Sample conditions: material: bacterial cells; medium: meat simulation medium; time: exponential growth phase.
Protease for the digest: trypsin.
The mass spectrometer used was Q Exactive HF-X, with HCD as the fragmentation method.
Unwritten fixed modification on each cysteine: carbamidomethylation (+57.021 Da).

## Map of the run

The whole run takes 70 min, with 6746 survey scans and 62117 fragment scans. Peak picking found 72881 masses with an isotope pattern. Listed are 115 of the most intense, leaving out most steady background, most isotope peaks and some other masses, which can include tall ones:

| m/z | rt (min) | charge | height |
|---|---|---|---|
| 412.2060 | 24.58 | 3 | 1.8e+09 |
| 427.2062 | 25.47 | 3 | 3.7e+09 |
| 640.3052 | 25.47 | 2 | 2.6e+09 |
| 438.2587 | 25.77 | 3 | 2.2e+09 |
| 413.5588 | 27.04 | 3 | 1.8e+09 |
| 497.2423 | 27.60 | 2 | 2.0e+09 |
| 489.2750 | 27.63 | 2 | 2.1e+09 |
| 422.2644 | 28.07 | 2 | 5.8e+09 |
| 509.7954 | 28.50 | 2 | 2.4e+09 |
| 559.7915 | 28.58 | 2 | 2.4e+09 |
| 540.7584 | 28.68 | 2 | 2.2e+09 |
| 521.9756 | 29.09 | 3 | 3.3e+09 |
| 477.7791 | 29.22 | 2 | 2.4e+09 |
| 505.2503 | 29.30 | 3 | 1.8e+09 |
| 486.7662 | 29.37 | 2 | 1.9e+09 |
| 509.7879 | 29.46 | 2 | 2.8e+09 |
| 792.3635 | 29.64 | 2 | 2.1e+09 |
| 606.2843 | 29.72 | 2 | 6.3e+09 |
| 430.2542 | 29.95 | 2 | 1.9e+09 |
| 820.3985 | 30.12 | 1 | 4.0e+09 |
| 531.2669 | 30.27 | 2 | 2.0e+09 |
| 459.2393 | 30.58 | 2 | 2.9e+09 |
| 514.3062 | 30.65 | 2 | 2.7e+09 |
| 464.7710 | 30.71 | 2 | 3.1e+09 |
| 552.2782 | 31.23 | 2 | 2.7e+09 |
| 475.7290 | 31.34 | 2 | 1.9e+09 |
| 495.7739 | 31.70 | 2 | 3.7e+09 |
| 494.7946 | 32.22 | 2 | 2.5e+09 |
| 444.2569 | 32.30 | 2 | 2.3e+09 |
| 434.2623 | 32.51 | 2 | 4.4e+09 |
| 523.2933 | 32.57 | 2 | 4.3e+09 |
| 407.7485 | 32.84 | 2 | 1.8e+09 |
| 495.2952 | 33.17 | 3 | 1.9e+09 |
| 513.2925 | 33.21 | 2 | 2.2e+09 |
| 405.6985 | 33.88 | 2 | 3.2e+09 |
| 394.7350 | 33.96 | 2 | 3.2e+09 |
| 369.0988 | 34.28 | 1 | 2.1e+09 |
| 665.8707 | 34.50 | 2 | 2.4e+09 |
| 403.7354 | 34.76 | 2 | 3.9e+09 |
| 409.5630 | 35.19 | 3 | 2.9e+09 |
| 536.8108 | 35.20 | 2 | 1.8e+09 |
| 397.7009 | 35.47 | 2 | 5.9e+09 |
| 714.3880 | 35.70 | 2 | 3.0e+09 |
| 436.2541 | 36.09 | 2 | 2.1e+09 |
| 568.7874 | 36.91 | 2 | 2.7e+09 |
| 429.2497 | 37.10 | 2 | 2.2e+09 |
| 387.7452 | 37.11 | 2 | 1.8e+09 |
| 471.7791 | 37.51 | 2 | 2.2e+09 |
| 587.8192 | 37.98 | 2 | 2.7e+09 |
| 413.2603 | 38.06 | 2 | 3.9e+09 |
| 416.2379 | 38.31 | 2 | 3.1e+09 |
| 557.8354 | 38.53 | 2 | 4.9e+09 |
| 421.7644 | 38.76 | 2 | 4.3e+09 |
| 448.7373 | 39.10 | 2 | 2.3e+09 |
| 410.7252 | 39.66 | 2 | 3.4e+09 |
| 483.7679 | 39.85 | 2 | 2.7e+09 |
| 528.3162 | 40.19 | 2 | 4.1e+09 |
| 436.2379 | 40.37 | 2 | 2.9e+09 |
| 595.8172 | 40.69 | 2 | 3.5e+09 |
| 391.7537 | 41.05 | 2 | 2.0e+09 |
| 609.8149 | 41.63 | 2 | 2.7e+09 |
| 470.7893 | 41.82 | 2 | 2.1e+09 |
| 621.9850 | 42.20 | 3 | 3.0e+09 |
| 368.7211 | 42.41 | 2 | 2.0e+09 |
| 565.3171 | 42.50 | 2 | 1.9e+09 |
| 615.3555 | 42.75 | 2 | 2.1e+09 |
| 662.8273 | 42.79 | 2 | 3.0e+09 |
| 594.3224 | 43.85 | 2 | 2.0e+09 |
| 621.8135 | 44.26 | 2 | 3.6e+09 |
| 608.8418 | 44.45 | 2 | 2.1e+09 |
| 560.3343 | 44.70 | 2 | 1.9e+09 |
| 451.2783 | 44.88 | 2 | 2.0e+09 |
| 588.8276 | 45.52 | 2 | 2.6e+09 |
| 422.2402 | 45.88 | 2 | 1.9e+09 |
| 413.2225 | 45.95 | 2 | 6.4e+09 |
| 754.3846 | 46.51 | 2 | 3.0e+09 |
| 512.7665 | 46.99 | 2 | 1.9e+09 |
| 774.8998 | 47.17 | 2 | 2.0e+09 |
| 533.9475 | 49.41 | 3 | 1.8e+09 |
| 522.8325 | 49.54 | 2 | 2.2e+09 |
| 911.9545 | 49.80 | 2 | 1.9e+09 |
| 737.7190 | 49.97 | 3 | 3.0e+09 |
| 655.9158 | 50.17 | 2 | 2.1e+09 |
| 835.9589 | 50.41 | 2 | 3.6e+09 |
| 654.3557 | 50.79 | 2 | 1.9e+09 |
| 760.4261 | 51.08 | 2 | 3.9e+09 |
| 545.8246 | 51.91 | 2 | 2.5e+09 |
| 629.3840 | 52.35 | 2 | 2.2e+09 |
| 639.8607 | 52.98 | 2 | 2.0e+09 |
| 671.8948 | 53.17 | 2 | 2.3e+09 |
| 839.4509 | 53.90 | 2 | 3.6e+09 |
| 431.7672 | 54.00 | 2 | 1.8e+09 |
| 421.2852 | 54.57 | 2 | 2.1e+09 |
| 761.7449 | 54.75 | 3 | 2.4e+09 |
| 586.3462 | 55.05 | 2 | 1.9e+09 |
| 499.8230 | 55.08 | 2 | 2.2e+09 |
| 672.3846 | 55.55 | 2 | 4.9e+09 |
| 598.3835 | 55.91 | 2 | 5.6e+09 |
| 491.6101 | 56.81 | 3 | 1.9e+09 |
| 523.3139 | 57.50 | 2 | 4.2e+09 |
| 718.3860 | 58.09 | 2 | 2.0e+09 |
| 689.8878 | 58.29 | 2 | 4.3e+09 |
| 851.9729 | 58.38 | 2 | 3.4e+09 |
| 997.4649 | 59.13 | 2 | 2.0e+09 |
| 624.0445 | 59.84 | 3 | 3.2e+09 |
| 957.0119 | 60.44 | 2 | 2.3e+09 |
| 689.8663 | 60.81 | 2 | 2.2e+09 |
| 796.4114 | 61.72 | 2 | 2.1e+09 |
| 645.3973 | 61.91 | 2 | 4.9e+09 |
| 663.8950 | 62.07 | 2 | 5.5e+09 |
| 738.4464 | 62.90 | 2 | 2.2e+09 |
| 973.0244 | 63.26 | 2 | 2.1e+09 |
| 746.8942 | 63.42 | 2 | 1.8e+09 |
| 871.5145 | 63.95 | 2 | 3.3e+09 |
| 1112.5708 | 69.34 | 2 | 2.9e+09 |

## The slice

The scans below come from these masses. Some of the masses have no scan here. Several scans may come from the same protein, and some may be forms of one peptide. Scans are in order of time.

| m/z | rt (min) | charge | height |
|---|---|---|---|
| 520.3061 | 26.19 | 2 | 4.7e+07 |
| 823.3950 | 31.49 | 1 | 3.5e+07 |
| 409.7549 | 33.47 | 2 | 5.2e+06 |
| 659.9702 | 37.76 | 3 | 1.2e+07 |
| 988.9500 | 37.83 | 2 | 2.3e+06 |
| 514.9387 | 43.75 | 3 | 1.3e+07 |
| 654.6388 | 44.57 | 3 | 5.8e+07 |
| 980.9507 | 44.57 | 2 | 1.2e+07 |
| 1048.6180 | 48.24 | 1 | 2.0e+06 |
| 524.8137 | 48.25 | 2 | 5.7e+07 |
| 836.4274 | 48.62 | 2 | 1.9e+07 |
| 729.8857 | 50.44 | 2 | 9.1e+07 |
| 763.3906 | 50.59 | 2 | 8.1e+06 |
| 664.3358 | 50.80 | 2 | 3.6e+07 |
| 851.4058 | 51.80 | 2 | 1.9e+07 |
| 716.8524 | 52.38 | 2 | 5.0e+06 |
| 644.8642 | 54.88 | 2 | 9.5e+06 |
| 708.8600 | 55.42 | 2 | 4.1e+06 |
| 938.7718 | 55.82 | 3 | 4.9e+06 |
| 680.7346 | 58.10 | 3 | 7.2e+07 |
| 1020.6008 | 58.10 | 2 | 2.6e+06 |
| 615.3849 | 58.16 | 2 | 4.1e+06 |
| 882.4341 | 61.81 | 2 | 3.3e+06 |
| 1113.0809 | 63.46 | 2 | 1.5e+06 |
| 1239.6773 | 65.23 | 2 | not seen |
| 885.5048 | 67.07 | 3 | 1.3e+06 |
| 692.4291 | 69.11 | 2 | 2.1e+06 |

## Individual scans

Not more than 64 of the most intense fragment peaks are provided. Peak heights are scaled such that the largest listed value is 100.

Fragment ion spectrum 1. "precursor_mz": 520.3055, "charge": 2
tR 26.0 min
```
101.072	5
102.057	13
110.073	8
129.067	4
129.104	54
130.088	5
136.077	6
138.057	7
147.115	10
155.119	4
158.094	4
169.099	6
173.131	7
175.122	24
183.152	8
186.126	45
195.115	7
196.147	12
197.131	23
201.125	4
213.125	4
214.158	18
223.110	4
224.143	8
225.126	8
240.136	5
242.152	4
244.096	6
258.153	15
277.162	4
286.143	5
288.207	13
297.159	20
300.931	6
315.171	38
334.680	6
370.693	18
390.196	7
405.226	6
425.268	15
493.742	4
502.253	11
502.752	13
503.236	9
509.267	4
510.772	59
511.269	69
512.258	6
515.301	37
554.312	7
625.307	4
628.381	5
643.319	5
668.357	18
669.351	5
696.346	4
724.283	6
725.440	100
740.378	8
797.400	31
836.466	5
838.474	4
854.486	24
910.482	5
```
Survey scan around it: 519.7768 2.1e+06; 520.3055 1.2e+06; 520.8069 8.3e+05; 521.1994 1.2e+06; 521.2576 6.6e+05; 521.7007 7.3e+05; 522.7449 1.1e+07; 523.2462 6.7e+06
ID: GKEPIPAATR
Chance of being right: 99%
Explained peaks:
  725.440 y7+
  186.126 b2+
  315.171 b3+
  515.301 y5+
  175.122 y1+
  854.486 y8+
  297.159 b3-H2O+
  258.153 y5++
  102.057 immonium E
  169.099 b2-NH3+
  836.466 y8-H2O+
  628.381 y6+
  240.136 internal PAA
  158.094 y1-NH3+
Probably mixed in: QLENEHLR/2 at m/z 519.78, with b2+ 242.152, y2+ 288.207, y3+ 425.268, y4+ 554.312, y5+ 668.357, y6+ 797.400, y7+ 910.482

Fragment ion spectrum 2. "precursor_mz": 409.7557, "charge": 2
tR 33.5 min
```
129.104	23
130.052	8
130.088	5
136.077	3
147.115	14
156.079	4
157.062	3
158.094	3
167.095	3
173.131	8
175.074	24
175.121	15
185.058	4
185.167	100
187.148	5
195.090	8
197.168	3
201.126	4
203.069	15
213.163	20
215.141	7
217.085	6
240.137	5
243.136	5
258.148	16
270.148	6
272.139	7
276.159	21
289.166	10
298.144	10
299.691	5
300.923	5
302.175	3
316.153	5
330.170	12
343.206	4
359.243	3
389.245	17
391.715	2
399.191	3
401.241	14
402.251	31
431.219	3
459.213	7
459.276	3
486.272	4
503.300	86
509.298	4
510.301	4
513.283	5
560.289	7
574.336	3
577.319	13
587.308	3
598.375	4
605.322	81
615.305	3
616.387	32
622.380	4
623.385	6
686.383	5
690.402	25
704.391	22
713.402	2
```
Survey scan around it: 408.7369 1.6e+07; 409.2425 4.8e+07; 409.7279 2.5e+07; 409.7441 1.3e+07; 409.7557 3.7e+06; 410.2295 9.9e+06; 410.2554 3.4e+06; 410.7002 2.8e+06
ID: none found

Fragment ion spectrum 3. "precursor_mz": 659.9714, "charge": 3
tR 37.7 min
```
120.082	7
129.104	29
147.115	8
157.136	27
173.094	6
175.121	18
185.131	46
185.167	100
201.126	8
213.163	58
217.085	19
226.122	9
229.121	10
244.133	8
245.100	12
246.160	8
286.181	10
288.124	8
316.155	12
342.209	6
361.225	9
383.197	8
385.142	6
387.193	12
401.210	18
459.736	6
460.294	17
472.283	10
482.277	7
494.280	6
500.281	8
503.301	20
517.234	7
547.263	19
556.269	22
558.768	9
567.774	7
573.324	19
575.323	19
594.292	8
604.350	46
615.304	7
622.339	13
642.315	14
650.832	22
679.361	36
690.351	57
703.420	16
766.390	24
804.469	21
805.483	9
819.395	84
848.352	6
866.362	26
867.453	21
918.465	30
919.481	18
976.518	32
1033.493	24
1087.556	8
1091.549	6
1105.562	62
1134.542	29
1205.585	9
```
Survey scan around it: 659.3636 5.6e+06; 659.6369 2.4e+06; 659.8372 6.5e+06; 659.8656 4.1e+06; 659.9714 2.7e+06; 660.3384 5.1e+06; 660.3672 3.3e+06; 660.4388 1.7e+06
ID: DKTGDFSDPM[Oxidation]TSGGATFAR picked at isotope +1
Chance of being right: 98%
Explained peaks:
  679.361 y7+
  866.362 b8+
  766.390 y8+
  556.269 y11++
  547.263 y11-H2O++
  175.121 y1+
  622.339 y6+
  226.122 b2-H2O+
  244.133 b2+
  246.160 y2+
  120.082 immonium F
  517.234 b5+
  173.094 b3++
  494.280 y4+
  848.352 b8-H2O+

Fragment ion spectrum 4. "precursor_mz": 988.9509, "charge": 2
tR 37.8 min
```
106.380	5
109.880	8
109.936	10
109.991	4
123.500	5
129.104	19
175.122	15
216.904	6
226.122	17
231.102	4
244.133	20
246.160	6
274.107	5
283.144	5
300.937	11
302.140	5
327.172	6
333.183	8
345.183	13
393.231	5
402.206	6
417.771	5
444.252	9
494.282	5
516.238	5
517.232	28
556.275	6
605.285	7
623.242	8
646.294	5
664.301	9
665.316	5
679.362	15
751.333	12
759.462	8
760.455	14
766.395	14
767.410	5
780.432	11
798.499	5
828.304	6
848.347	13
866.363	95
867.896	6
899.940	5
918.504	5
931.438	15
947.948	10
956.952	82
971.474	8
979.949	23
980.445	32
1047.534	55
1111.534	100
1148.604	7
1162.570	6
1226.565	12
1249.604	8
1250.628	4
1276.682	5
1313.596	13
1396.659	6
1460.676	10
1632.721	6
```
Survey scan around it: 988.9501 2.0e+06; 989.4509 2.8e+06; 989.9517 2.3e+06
ID: DKTGDFSDPM[Oxidation]TSGGATFAR
Chance of being right: 99%
Explained peaks:
  1111.534 y11+
  866.363 b8+
  956.952 prec-CH4SO++
  1047.534 y11-CH4SO+
  980.445 prec-NH3++
  517.232 b5+
  979.949 prec-H2O++
  244.133 b2+
  226.122 b2-H2O+
  931.438 y18++
  679.362 y7+
  175.122 y1+
  766.395 y8+
  1313.596 y13+
  345.183 b3+
  848.347 b8-H2O+
  1226.565 y12+
  751.333 b7+
  1460.676 y14+
  664.301 b6+
  1249.604 y13-CH4SO+
  1632.721 y16+
  246.160 y2+
  327.172 b3-H2O+
  556.275 y11++
  1162.570 y12-CH4SO+
  402.206 b4+
  646.294 b6-H2O+
  393.231 y3+
  494.282 y4+
  274.107 internal TGD

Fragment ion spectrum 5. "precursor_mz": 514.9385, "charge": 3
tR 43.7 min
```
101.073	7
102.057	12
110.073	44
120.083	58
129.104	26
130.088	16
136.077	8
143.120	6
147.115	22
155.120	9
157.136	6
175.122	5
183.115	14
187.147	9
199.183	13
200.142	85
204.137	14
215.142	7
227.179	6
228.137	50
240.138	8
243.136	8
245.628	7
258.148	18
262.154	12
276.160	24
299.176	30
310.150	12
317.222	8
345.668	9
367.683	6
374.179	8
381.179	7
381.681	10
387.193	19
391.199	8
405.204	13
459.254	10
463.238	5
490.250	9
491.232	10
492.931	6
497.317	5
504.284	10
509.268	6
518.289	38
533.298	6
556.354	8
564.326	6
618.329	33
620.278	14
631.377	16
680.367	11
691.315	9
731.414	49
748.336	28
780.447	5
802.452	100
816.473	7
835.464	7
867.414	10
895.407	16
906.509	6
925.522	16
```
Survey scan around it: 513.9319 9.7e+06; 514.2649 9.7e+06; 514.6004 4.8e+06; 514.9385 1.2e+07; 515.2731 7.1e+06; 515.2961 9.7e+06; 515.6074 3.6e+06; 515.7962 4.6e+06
ID: QELHEAGFIIEEK
Chance of being right: 99%
Explained peaks:
  120.083 immonium F
  110.073 immonium H
  518.289 y4+
  748.336 b7-NH3+
  129.104 y1-H2O+
  276.160 y2+
  147.115 y1+
  387.193 y3-H2O+
  258.148 y2-H2O+
  631.377 y5+
  130.088 y1-NH3+
  895.407 b8-NH3+
  620.278 b5-NH3+
  405.204 y3+
  102.057 immonium E
  310.150 b5-H2O++
  491.232 b4-NH3+
  691.315 b6-NH3+
  490.250 b4-H2O+
  345.668 b6-H2O++
  374.179 b7-H2O++
  835.464 y7+
  245.628 b4-H2O++
  101.073 a1+
  509.268 y9-H2O++
  906.509 y8+
Probably mixed in: NLALNIESR/2 at m/z 515.30, with y1+ 175.122, b2+ 228.137, y2+ 262.154, b3+ 299.176, y3+ 391.199, y4+ 504.284, y5+ 618.329, y6+ 731.414, y7+ 802.452

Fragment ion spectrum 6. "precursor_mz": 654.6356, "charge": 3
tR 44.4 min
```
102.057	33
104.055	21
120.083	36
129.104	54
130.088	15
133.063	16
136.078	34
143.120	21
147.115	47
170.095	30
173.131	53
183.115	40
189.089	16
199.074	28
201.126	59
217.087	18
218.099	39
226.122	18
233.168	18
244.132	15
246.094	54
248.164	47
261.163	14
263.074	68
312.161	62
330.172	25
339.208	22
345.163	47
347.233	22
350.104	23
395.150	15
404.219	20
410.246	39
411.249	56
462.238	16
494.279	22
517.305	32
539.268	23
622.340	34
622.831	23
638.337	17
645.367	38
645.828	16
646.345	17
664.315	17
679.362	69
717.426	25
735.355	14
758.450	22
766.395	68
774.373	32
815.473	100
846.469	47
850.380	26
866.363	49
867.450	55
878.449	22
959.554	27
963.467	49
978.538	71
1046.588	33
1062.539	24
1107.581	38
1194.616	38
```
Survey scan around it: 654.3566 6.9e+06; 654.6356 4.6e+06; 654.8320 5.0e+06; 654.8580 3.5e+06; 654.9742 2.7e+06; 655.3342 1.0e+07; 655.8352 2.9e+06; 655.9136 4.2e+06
ID: DKTGDFSDPMTSGGATFAR picked at isotope +1
Chance of being right: 90%
Explained peaks:
  679.362 y7+
  766.395 y8+
  867.450 y9+
  866.363 b8+
  120.083 immonium F
  622.340 y6+
  850.380 y17-H2O++
  539.268 y11-H2O++
  494.279 y4+
  104.055 immonium M
  226.122 b2-H2O+
  244.132 b2+

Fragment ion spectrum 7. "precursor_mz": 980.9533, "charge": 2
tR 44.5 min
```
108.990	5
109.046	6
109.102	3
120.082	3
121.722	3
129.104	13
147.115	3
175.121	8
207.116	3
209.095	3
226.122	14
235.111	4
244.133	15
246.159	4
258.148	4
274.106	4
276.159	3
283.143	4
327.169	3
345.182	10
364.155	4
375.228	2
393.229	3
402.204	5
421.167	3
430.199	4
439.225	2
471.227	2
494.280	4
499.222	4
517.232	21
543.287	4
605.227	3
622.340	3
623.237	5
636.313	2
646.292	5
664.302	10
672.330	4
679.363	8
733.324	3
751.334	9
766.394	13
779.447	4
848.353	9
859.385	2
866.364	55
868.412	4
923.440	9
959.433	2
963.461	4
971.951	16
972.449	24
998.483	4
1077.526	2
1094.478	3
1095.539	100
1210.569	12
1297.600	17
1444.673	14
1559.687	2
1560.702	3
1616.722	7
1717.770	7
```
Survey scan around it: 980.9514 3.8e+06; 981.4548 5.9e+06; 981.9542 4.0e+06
Against scan 4, the neutral mass is about 16.00 Da lighter. Shared peaks include that scan's b7+, b8+, y1+, y2+, y3+, y4+, y7+ and y8+. Moved by the same mass: that scan's y11+ to 1095.539, y12+ to 1210.569, y13+ to 1297.600, y14+ to 1444.673, y16+ to 1616.722.
ID: DKTGDFSDPMTSGGATFAR
Chance of being right: 99%
Explained peaks:
  1095.539 y11+
  866.364 b8+
  972.449 prec-H2O++ isotope
  517.232 b5+
  1297.600 y13+
  971.951 prec-H2O++
  244.133 b2+
  226.122 b2-H2O+
  1444.673 y14+
  766.394 y8+
  1210.569 y12+
  345.182 b3+
  664.302 b6+
  923.440 y18++
  751.334 b7+
  848.353 b8-H2O+
  679.363 y7+
  175.121 y1+
  1616.722 y16+
  1717.770 y17+
  402.204 b4+
  646.292 b6-H2O+
  499.222 b5-H2O+
  235.111 internal FS
  494.280 y4+
  246.159 y2+
  274.106 internal TGD
  998.483 y10+
  622.340 y6+
  327.169 b3-H2O+
  733.324 b7-H2O+
  393.229 y3+
  120.082 immonium F
  1560.702 y15+ isotope
  207.116 internal FS-CO
  1559.687 y15+
  1077.526 y11-H2O+
  859.385 y17++

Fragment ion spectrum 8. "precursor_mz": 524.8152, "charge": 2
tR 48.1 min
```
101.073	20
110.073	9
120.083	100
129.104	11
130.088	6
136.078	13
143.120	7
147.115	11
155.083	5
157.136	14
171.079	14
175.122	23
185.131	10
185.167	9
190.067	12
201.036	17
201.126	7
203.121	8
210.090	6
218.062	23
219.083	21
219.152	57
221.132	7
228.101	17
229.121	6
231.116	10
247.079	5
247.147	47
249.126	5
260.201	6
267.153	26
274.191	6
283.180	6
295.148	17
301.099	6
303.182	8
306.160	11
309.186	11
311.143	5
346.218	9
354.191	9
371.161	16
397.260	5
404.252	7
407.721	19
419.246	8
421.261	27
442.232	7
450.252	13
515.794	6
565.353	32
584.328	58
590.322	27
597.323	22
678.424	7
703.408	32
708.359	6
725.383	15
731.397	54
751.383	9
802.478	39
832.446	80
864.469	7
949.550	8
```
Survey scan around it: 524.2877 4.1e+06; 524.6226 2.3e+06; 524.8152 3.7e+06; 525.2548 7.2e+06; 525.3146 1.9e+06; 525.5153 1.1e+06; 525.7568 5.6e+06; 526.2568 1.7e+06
ID: VFVIGESGLK
Chance of being right: 99%
Explained peaks:
  120.083 immonium F
  219.152 a2+
  247.147 b2+
  802.478 y8+
  703.408 y7+
  590.322 y6+
  267.153 y5++
  147.115 y1+
  129.104 y1-H2O+
  346.218 b3+
  949.550 y9+
  404.252 y4+
  260.201 y2+
  130.088 y1-NH3+
Probably mixed in: GCTFYFVR/2 at m/z 525.26, with y1+ 175.122, b2+ 218.062, y2+ 274.191, y3+ 421.261, y4+ 584.328, y5+ 731.397, y6+ 832.446

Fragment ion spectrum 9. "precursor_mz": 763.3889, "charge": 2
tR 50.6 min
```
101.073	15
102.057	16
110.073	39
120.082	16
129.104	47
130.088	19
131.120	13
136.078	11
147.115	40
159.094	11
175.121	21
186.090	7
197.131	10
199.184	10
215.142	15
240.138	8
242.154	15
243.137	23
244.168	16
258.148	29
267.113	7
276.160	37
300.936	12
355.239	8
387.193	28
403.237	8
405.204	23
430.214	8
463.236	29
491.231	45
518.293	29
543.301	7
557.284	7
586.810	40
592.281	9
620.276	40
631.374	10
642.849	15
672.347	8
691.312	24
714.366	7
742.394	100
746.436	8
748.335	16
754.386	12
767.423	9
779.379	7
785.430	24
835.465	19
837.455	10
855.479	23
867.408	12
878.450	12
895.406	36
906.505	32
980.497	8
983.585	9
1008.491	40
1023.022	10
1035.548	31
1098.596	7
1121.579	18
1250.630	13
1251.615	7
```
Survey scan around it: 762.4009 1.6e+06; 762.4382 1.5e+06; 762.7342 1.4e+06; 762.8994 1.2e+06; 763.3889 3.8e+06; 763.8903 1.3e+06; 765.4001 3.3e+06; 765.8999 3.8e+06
Compared with scan 5, the neutral mass is about 17.03 Da lighter. Shared peaks include scan 5's y1+, y2+, y3+, y4+, y5+, y7+ and y8+.
ID: [Gln->pyro-Glu]-QELHEAGFIIEEK
Chance of being right: 99%
Explained peaks:
  129.104 y1-H2O+
  491.231 b4+
  147.115 y1+
  1008.491 b9+
  586.810 y10++
  620.276 b5+
  110.073 immonium H
  276.160 y2+
  895.406 b8+
  906.505 y8+
  1035.548 y9+
  518.293 y4+
  463.236 a4+
  258.148 y2-H2O+
  387.193 y3-H2O+
  691.312 b6+
  243.137 internal EL
  405.204 y3+
  835.465 y7+
  130.088 y1-NH3+
  1121.579 b10+
  748.335 b7+
  102.057 immonium E
  120.082 immonium F
  215.142 internal EL-CO
  101.073 immonium Q
  1250.630 b11+
  754.386 prec-H2O++
  867.408 a8+
  631.374 y5+
  592.281 a5+
  980.497 a9+
  267.113 internal HE

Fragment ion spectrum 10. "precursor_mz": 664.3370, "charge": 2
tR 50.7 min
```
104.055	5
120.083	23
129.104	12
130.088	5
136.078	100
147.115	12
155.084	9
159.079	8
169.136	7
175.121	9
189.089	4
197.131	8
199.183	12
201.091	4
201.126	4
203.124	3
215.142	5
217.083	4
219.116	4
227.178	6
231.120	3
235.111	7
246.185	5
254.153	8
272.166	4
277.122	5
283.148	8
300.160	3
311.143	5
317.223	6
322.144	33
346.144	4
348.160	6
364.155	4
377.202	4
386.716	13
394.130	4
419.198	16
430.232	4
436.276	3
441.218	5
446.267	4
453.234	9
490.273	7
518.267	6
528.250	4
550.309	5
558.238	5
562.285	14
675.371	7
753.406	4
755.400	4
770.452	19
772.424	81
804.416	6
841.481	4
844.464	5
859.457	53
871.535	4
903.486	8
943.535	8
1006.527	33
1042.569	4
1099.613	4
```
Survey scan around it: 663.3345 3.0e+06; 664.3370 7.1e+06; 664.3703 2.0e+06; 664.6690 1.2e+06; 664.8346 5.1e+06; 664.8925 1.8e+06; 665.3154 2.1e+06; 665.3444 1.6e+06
ID: TGYFSPLGQMAR
Chance of being right: 99%
Explained peaks:
  136.078 immonium Y
  772.424 y7+
  859.457 y8+
  322.144 b3+
  1006.527 y9+
  120.083 immonium F
  562.285 y5+
  386.716 y7++
  175.121 y1+
  283.148 internal YF-CO
  159.079 b2+
  235.111 internal FS
  675.371 y6+
  104.055 immonium M
  311.143 internal YF
  377.202 y3+
  755.400 y7-NH3+
  430.232 y8++

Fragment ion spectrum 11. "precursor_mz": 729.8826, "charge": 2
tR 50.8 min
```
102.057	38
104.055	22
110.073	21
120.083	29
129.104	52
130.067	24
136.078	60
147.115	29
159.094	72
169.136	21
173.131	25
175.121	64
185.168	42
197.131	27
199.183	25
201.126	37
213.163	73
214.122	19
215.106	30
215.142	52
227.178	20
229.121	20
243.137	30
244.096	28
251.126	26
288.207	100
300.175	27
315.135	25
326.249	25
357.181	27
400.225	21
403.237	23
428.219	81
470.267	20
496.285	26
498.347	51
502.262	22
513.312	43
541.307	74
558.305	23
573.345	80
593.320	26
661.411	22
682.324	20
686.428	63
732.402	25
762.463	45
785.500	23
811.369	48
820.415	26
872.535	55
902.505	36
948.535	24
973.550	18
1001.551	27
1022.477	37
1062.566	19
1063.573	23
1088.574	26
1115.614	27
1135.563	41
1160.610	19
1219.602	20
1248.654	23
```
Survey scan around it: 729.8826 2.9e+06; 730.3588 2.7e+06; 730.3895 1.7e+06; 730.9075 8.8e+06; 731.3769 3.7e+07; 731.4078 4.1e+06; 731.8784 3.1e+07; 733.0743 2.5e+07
ID: VDENESVIGIDIR
Chance of being right: 99%
Explained peaks:
  288.207 y2+
  573.345 y5+
  175.121 y1+
  686.428 y6+
  872.535 y8+
  102.057 immonium E
  215.106 b2+
  1115.614 y10+
  785.500 y7+
  558.305 y10++
  403.237 y3+

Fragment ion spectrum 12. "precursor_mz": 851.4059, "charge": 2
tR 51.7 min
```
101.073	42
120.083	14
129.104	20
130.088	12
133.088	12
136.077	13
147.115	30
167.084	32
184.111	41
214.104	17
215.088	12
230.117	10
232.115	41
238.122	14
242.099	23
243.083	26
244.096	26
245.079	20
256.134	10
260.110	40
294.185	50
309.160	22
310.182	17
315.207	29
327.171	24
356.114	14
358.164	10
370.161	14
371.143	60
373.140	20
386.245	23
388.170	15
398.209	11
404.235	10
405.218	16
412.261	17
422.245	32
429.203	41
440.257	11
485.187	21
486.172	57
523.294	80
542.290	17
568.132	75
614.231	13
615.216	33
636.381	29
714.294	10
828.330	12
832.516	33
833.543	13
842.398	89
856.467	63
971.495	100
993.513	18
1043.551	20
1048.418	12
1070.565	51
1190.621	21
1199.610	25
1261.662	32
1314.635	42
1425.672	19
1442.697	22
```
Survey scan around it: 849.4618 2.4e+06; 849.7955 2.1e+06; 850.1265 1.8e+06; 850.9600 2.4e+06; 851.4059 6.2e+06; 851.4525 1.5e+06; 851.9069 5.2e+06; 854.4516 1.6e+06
ID: QMQDEVDGYITQFK
Chance of being right: 99%
Explained peaks:
  971.495 y8+
  842.398 prec-H2O++
  523.294 y4+
  856.467 y7+
  371.143 b3-NH3+
  486.172 b4-NH3+
  1070.565 y9+
  294.185 y2+
  1314.635 y11+
  101.073 a1+
  232.115 a2+
  260.110 b2+
  615.216 b5-NH3+
  422.245 y3+
  147.115 y1+
  636.381 y5+
  243.083 b2-NH3+
  244.096 internal QD
  1199.610 y10+
  242.099 b2-H2O+
  1442.697 y12+
  485.187 b4-H2O+
  373.140 internal QDE
  245.079 internal DE
  129.104 y1-H2O+
  1425.672 y12-NH3+
  405.218 y3-NH3+
  388.170 b3+
  370.161 b3-H2O+
  120.083 immonium F
  614.231 b5-H2O+
  136.077 immonium Y
  828.330 b7-H2O+
  1048.418 b9-H2O+
  130.088 y1-NH3+
  404.235 y3-H2O+
  230.117 internal TQ

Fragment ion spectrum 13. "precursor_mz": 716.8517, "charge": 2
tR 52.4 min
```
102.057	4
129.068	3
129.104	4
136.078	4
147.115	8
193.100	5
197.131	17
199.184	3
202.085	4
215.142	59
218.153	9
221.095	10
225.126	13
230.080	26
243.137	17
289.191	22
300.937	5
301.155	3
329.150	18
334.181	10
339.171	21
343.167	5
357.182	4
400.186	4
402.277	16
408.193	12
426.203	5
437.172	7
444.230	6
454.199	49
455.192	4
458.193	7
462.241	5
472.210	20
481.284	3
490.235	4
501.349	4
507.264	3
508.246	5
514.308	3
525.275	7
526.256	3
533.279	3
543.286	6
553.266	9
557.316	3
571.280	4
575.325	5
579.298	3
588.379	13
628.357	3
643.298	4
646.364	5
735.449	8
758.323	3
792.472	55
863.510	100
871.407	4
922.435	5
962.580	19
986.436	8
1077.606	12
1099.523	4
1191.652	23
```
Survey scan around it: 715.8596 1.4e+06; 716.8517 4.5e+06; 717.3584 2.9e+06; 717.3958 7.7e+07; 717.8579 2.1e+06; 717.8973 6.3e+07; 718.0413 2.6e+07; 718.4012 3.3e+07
ID: GYLIDLDGTM[Oxidation]YR
Chance of being right: 90%
Explained peaks:
  334.181 b3+
  221.095 b2+
  986.436 y8+
  193.100 a2+
  922.435 y8-CH4SO+
  871.407 y7+
  136.078 immonium Y
  643.298 y5+
  1099.523 y9+
  579.298 y5-CH4SO+
  758.323 y6+
Probably mixed in: EINDVAGFSVIAAK/2 at m/z 717.40, with y1+ 147.115, y2+ 218.153, b2+ 243.137, y3+ 289.191, b3+ 357.182, y4+ 402.277, b4+ 472.210, y5+ 501.349, b5+ 571.280, y6+ 588.379, y7+ 735.449, y8+ 792.472, y9+ 863.510, y10+ 962.580, y11+ 1077.606, y12+ 1191.652

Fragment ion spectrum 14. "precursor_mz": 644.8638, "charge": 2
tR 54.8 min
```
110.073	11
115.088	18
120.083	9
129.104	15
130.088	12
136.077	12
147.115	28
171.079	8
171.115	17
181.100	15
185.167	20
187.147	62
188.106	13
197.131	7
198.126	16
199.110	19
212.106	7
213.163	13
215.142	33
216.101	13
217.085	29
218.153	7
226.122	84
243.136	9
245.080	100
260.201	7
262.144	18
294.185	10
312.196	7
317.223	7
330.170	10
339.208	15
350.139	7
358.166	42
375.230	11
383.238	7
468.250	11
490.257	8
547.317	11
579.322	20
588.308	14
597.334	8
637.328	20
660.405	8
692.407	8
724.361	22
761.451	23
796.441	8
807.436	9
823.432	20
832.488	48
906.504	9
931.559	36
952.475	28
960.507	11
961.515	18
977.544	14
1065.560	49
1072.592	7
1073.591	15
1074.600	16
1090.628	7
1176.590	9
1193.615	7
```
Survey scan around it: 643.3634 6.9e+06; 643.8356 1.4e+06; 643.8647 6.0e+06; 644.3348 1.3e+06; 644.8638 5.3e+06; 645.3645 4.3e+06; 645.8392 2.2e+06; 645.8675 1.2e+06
ID: DEIVATLTEVAK
Chance of being right: 99%
Explained peaks:
  245.080 b2+
  832.488 y8+
  358.166 b3+
  931.559 y9+
  217.085 a2+
  147.115 y1+
  761.451 y7+
  129.104 y1-H2O+
  130.088 y1-NH3+
  547.317 y5+
  330.170 a3+
  660.405 y6+
  317.223 y3+
  218.153 y2+

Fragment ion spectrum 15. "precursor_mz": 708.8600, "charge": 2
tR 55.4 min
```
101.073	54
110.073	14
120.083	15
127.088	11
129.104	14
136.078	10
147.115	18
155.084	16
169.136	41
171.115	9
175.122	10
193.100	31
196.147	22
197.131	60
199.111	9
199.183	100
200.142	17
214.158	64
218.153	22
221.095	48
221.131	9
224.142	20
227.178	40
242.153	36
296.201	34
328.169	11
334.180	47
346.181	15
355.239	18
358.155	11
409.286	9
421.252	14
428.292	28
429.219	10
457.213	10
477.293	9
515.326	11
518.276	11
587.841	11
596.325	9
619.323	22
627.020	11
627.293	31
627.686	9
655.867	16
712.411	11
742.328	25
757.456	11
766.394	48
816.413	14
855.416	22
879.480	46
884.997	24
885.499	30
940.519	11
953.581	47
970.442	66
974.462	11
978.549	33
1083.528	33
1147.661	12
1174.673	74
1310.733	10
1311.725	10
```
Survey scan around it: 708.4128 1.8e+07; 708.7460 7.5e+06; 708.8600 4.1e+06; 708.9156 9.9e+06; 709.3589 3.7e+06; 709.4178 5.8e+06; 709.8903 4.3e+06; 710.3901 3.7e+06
Against scan 13, this peptide measures about 15.98 Da lighter. Shared peaks include scan 13's b2+ and b3+. Moved by the same mass: that scan's y6+ to 742.328, y7+ to 855.416, y8+ to 970.442, y9+ to 1083.528.
ID: GYLIDLDGTMYR
Chance of being right: 90%
Explained peaks:
  970.442 y8+
  221.095 b2+
  334.180 b3+
  1083.528 y9+
  193.100 a2+
  742.328 y6+
  855.416 y7+
  175.122 y1+
  136.078 immonium Y
Probably mixed in: QLPVVIFTASGGAR/2 at m/z 708.41, with b2+ 242.153, y6+ 518.276, y7+ 619.323, y8+ 766.394, y9+ 879.480, y10+ 978.549, y12+ 1174.673

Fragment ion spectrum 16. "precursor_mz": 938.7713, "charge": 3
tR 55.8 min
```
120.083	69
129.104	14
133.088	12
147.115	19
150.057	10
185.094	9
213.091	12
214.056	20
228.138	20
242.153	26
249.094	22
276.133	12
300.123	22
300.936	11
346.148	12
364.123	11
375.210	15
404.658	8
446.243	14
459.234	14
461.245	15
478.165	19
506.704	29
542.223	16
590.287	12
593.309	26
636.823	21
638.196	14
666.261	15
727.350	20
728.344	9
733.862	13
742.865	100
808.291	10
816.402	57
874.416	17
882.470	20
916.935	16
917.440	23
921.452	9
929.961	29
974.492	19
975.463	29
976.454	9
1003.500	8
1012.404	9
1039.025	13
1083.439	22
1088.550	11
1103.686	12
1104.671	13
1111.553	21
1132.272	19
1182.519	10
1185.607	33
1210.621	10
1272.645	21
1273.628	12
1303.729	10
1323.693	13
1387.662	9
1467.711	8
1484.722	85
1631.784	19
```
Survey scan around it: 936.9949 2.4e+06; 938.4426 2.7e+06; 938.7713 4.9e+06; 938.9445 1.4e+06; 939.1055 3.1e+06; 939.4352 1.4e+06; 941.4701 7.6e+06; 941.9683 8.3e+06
ID: TM[Oxidation]DNCVAFGAVFPDSPITFHEANEK picked at isotope +1
Chance of being right: 99%
Explained peaks:
  742.865 y13++
  1484.722 y13+
  120.083 immonium F
  816.402 y14++
  1185.607 y10+
  975.463 y8+
  929.961 y17++
  593.309 y10++
  300.123 b3-CH4SO+
  1083.439 b10+
  249.094 b2+
  1272.645 y11+
  636.823 y11++
  228.138 internal GAV
  727.350 y6+
  147.115 y1+
  1631.784 y14+
  478.165 b4+
  874.416 y7+
  461.245 y4+
  375.210 internal VAFG
  129.104 y1-H2O+
  638.196 b5+
  733.862 y13-H2O++
  1039.025 y19++
  590.287 y5+
  213.091 internal PD
  1088.550 y9+
  364.123 b3+
  1182.519 b11+
  921.452 y17-NH3++
  185.094 b2-CH4SO+
  1387.662 y12+
  1012.404 b9+
  1467.711 y13-NH3+
  1003.500 y18++

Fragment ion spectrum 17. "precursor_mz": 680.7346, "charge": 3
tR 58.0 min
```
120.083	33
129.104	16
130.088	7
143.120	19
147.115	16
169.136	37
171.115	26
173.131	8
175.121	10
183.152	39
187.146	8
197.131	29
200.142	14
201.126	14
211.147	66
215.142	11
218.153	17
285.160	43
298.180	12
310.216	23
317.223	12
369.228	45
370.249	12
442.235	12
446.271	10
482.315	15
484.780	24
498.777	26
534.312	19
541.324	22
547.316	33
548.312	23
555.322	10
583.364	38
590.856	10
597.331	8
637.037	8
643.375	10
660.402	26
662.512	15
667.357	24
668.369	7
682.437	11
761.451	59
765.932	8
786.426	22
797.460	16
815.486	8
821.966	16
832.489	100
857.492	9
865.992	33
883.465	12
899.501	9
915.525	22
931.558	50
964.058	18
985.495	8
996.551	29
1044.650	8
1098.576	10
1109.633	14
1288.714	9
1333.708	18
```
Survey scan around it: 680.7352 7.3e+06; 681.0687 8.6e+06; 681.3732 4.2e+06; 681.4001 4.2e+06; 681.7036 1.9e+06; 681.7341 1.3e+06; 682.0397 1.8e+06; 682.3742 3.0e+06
Relative to scan 14, this peptide measures about 751.47 Da heavier. The peaks in common include scan 14's y1+, y2+, y3+, y5+, y6+, y7+, y8+ and y9+. Moved by the same mass: scan 14's b2+ to 996.551 (b9+ here), b3+ to 1109.633 (b10+ here).
ID: IPVTVNKDEIVATLTEVAK
Chance of being right: 99%
Explained peaks:
  832.489 y8+
  211.147 b2+
  761.451 y7+
  931.558 y9+
  183.152 a2+
  169.136 internal PV-CO
  865.992 y16++
  547.316 y5+
  996.551 b9+
  197.131 internal PV
  660.402 y6+
  498.777 b9++
  310.216 b3+
  915.525 y17++
  964.058 y18++
  218.153 y2+
  129.104 y1-H2O+
  147.115 y1+
  1109.633 b10+
  201.126 y2-NH3+
  200.142 y2-H2O+
  298.180 internal PVT
  317.223 y3+
  215.142 internal TL
  446.271 y4+
  643.375 y6-NH3+
  555.322 b10++
  1288.714 y12+
  765.932 y14++
  1044.650 y10+
  187.146 internal TL-CO
  130.088 y1-NH3+
Probably mixed in: LGFGVTHSEGLFDVTIPPR/3 at m/z 681.37, with b2+ 171.115, y1+ 175.121, y3+ 369.228, y4+ 482.315, y5+ 583.364, y6+ 682.437, y7+ 797.460, b11+ 1098.576

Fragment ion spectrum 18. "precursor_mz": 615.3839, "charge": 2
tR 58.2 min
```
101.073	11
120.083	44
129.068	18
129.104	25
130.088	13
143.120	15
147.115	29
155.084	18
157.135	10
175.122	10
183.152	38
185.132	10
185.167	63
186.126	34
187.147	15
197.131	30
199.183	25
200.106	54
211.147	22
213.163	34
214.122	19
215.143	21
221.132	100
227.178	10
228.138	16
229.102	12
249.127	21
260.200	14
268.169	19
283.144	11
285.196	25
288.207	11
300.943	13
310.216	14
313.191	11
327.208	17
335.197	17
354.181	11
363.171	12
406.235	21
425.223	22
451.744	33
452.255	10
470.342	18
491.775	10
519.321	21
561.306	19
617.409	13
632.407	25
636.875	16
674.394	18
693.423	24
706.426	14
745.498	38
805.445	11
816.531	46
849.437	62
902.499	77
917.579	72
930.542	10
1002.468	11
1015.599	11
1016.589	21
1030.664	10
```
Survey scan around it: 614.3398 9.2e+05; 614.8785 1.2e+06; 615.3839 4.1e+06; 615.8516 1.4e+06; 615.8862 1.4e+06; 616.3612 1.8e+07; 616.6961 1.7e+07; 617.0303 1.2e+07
ID: AGALTALLIASTK
Chance of being right: 65%
Competing matches: AGALTALIIASTK - 35%
Leucine and isoleucine cannot be told apart here.
Explained peaks under the best match:
  917.579 y9+
  200.106 b3+
  816.531 y8+
  745.498 y7+
  147.115 y1+
  129.104 y1-H2O+
  285.196 a4+
  632.407 y6+
  406.235 y4+
  519.321 y5+
  129.068 b2+
  335.197 y3+
  130.088 y1-NH3+
  101.073 a2+
  313.191 b4+
  1030.664 y10+

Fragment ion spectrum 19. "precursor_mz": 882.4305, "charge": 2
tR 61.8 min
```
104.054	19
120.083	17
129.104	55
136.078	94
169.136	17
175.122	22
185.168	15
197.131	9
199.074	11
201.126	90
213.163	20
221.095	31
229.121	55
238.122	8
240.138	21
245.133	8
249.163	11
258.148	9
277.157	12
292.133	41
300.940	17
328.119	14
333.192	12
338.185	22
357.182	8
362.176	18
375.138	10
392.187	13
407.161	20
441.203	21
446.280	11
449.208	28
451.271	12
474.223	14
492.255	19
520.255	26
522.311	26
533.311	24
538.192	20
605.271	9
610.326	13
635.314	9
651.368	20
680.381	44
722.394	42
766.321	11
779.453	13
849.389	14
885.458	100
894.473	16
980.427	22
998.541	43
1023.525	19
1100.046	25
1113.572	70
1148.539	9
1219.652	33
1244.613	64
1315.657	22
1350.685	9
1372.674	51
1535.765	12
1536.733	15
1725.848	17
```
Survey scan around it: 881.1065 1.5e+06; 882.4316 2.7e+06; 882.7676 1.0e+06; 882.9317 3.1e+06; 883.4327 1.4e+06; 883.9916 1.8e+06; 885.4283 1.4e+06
ID: DIYGAMDIYAEAIYR
Chance of being right: 99%
Explained peaks:
  885.458 y7+
  136.078 immonium Y
  201.126 a2+
  1113.572 y9+
  1244.613 y10+
  229.121 b2+
  1372.674 y12+
  998.541 y8+
  722.394 y6+
  292.133 internal YGA
  221.095 internal YG
  449.208 b4+
  522.311 y4+
  175.122 y1+
  1315.657 y11+
  338.185 y2+
  104.054 immonium M
  392.187 b3+
  451.271 y3+
  277.157 internal IY
  249.163 internal IY-CO
  766.321 b7+
  375.138 internal GAMD

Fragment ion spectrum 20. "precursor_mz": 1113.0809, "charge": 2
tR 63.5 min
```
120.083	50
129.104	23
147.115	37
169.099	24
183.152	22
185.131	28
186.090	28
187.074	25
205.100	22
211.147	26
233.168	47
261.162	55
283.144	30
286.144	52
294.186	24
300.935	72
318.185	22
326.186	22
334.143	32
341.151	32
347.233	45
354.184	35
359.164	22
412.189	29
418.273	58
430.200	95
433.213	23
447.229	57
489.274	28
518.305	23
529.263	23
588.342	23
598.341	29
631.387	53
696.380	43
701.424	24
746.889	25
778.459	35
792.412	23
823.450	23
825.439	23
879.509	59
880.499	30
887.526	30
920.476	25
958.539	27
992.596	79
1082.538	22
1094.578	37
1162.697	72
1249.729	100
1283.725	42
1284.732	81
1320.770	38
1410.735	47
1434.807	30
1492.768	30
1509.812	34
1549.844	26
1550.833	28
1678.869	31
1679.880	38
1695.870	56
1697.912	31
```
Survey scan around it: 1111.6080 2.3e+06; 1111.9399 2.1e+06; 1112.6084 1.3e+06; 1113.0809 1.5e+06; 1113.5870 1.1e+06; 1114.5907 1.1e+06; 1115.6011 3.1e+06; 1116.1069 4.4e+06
ID: LFGEVEDN[Deamidated]ASGILTFNVASLK
Chance of being right: 60%
Competing matches: LFGEVEDNASGILTFNVASLK picked at isotope +1 - 15%
Either deamidation, or the instrument picked a heavier isotope.
Explained peaks under the best match:
  1249.729 y12+
  992.596 y9+
  1162.697 y11+
  879.509 y8+
  418.273 y4+
  447.229 b4+
  261.162 b2+
  631.387 y6+
  286.144 internal GEV
  120.083 immonium F
  233.168 a2+
  347.233 y3+
  1679.880 y16+
  1320.770 y13+
  147.115 y1+
  778.459 y7+
  334.143 internal FGE
  1550.833 y15+
  433.213 internal FGEV
  129.104 y1-H2O+
  318.185 b3+

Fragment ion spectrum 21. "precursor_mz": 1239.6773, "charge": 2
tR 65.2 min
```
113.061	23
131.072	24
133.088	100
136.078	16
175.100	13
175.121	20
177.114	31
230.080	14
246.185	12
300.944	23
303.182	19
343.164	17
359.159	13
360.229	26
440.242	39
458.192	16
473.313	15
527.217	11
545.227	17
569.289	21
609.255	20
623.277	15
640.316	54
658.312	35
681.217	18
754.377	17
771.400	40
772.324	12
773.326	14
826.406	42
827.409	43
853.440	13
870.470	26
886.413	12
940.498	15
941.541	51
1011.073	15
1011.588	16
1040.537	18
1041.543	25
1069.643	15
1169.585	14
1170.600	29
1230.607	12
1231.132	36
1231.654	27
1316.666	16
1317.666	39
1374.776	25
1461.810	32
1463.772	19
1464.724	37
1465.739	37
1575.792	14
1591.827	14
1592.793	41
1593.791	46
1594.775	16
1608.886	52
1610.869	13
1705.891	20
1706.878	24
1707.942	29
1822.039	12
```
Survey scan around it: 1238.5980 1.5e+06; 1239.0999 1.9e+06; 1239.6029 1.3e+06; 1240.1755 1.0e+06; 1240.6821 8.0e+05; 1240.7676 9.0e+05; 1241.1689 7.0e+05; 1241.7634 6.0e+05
ID: NDIDSLLVFSGFTKPEELLNVK
Chance of being right: 99%
Explained peaks:
  1608.886 y14+
  941.541 y8+
  771.400 b7+
  658.312 b6+
  1461.810 y13+
  1707.942 y15+
  870.470 b8+
  360.229 y3+
  1374.776 y12+
  545.227 b5+
  754.377 b7-NH3+
  343.164 b3+
  458.192 b4+
  473.313 y4+
  1011.073 y18++
  1069.643 y9+
  230.080 b2+
  853.440 b8-NH3+
  246.185 y2+
  527.217 b5-H2O+

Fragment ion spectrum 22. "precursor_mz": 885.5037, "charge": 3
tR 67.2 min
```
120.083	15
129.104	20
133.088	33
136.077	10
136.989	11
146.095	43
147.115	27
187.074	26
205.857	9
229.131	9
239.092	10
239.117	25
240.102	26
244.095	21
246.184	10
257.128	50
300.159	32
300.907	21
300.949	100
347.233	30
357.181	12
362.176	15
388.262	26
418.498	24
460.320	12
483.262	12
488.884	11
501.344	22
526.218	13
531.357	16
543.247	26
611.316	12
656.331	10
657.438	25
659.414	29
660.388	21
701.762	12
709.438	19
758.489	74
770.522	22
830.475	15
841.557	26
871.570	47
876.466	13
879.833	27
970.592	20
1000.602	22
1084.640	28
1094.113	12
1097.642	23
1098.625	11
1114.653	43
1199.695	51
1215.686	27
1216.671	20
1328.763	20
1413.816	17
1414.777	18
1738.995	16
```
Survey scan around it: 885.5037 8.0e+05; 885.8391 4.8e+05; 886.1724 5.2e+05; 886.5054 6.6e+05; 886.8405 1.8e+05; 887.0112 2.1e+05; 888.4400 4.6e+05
ID: QQPTYIGKPEAIIMNEALGVIGLAK
Chance of being right: 99%
Explained peaks:
  1199.695 y23++
  257.128 b2+
  1084.640 y11+
  147.115 y1+
  879.833 prec-NH3+++
  1215.686 y12+
  841.557 y9+
  240.102 b2-NH3+
  388.262 y4+
  657.438 y7+
  239.117 b2-H2O+
  501.344 y5+
  770.522 y8+
  970.592 y10+
  1328.763 y13+
  129.104 y1-H2O+
  1738.995 y17+
  362.176 internal PTY
  136.077 immonium Y
  229.131 a2+

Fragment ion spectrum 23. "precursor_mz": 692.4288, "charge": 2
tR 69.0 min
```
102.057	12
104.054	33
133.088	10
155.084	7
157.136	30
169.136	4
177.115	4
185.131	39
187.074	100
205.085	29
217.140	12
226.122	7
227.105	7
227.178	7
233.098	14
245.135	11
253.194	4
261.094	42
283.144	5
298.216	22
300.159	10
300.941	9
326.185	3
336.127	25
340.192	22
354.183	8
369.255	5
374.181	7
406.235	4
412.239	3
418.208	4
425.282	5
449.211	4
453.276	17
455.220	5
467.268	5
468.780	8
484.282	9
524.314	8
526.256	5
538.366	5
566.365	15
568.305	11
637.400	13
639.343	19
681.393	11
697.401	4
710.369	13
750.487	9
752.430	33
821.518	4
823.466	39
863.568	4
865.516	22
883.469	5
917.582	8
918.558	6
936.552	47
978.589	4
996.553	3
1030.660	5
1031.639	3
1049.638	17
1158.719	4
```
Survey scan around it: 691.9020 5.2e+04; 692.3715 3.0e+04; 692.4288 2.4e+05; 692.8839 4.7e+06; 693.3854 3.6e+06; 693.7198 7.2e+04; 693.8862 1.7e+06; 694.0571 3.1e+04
ID: PGAGALTALLIASTK
Chance of being right: 60%
Competing matches: PGAGALTALIIASTK - 30%
Leucine and isoleucine cannot be told apart here.
Explained peaks under the best match:
  752.430 b9+
  865.516 b10+
  639.343 b8+
  1049.638 b12+
  568.305 b7+
  354.183 b5+
  917.582 y9+
  226.122 b3+
  155.084 b2+
  1030.660 y10+
  283.144 b4+
  467.268 b6+
  406.235 y4+
  1158.719 y12+
  978.589 b11+
  1031.639 b12-H2O+
  326.185 a5+

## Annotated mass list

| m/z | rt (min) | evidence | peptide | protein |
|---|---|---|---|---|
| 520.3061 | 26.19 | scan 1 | GKEPIPAATR | TIGR01457 family HAD-type hydrolase (A0A5F0N1U8) |
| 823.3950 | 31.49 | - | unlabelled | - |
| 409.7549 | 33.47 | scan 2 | unlabelled | - |
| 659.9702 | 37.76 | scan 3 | DKTGDFSDPM[Oxidation]TSGGATFAR picked at isotope +1 | Dipeptidase (A0A7Z8G4U7) |
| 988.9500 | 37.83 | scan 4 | DKTGDFSDPM[Oxidation]TSGGATFAR | Dipeptidase (A0A7Z8G4U7) |
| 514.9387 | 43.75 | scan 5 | QELHEAGFIIEEK | TIGR01457 family HAD-type hydrolase (A0A5F0N1U8) |
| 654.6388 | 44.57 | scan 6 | DKTGDFSDPMTSGGATFAR picked at isotope +1 | Dipeptidase (A0A7Z8G4U7) |
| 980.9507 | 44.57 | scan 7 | DKTGDFSDPMTSGGATFAR | Dipeptidase (A0A7Z8G4U7) |
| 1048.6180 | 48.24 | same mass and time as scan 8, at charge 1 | VFVIGESGLK | TIGR01457 family HAD-type hydrolase (A0A5F0N1U8) |
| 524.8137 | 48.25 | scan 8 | VFVIGESGLK | TIGR01457 family HAD-type hydrolase (A0A5F0N1U8) |
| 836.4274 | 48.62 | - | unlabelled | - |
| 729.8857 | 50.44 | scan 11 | VDENESVIGIDIR | Dipeptidase (A0A7Z8G4U7) |
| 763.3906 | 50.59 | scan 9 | [Gln->pyro-Glu]-QELHEAGFIIEEK | TIGR01457 family HAD-type hydrolase (A0A5F0N1U8) |
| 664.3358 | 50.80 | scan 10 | TGYFSPLGQMAR | Nucleotide pyrophosphohydrolase (A0A5F0MC79) |
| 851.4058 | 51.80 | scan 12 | QMQDEVDGYITQFK | Nucleotide pyrophosphohydrolase (A0A5F0MC79) |
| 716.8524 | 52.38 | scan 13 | GYLIDLDGTM[Oxidation]YR | TIGR01457 family HAD-type hydrolase (A0A5F0N1U8) |
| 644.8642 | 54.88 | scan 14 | DEIVATLTEVAK | Dipeptidase (A0A7Z8G4U7) |
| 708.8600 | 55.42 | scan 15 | GYLIDLDGTMYR | TIGR01457 family HAD-type hydrolase (A0A5F0N1U8) |
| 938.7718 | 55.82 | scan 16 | TM[Oxidation]DNCVAFGAVFPDSPITFHEANEK picked at isotope +1 | Dipeptidase (A0A7Z8G4U7) |
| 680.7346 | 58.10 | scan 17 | IPVTVNKDEIVATLTEVAK | Dipeptidase (A0A7Z8G4U7) |
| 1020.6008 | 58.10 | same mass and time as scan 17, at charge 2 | IPVTVNKDEIVATLTEVAK | Dipeptidase (A0A7Z8G4U7) |
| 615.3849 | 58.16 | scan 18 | AGALTALLIASTK (I or L uncertain) | TIGR01457 family HAD-type hydrolase (A0A5F0N1U8) |
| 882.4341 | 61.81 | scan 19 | DIYGAMDIYAEAIYR | Dipeptidase (A0A7Z8G4U7) |
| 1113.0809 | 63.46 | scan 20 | LFGEVEDN[Deamidated]ASGILTFNVASLK (uncertain) | Dipeptidase (A0A7Z8G4U7), if the peptide is right |
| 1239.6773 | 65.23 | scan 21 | NDIDSLLVFSGFTKPEELLNVK | TIGR01457 family HAD-type hydrolase (A0A5F0N1U8) |
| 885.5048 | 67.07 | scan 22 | QQPTYIGKPEAIIMNEALGVIGLAK | TIGR01457 family HAD-type hydrolase (A0A5F0N1U8) |
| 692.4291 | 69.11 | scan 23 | PGAGALTALLIASTK (I or L uncertain) | TIGR01457 family HAD-type hydrolase (A0A5F0N1U8) |

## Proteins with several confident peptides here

- Scans 1, 5, 8, 9, 13, 15, 18, 21, 22 and 23: 8 peptides of TIGR01457 family HAD-type hydrolase (CKN69_05325, A0A5F0N1U8). These scans cover residues 5-26, 89-111, 159-198 and 218-239 of its 255 residues.
- Scans 3, 4, 6, 7, 11, 14, 16, 17 and 19: 6 peptides of Dipeptidase (CKN69_10985, A0A7Z8G4U7). These scans cover residues 315-346, 379-422 and 427-441 of its 445 residues. Scan 20 may belong here too.
- Scans 10 and 12: 2 peptides of Nucleotide pyrophosphohydrolase (CKN69_10435, A0A5F0MC79). These scans cover residues 8-33 of its 112 residues.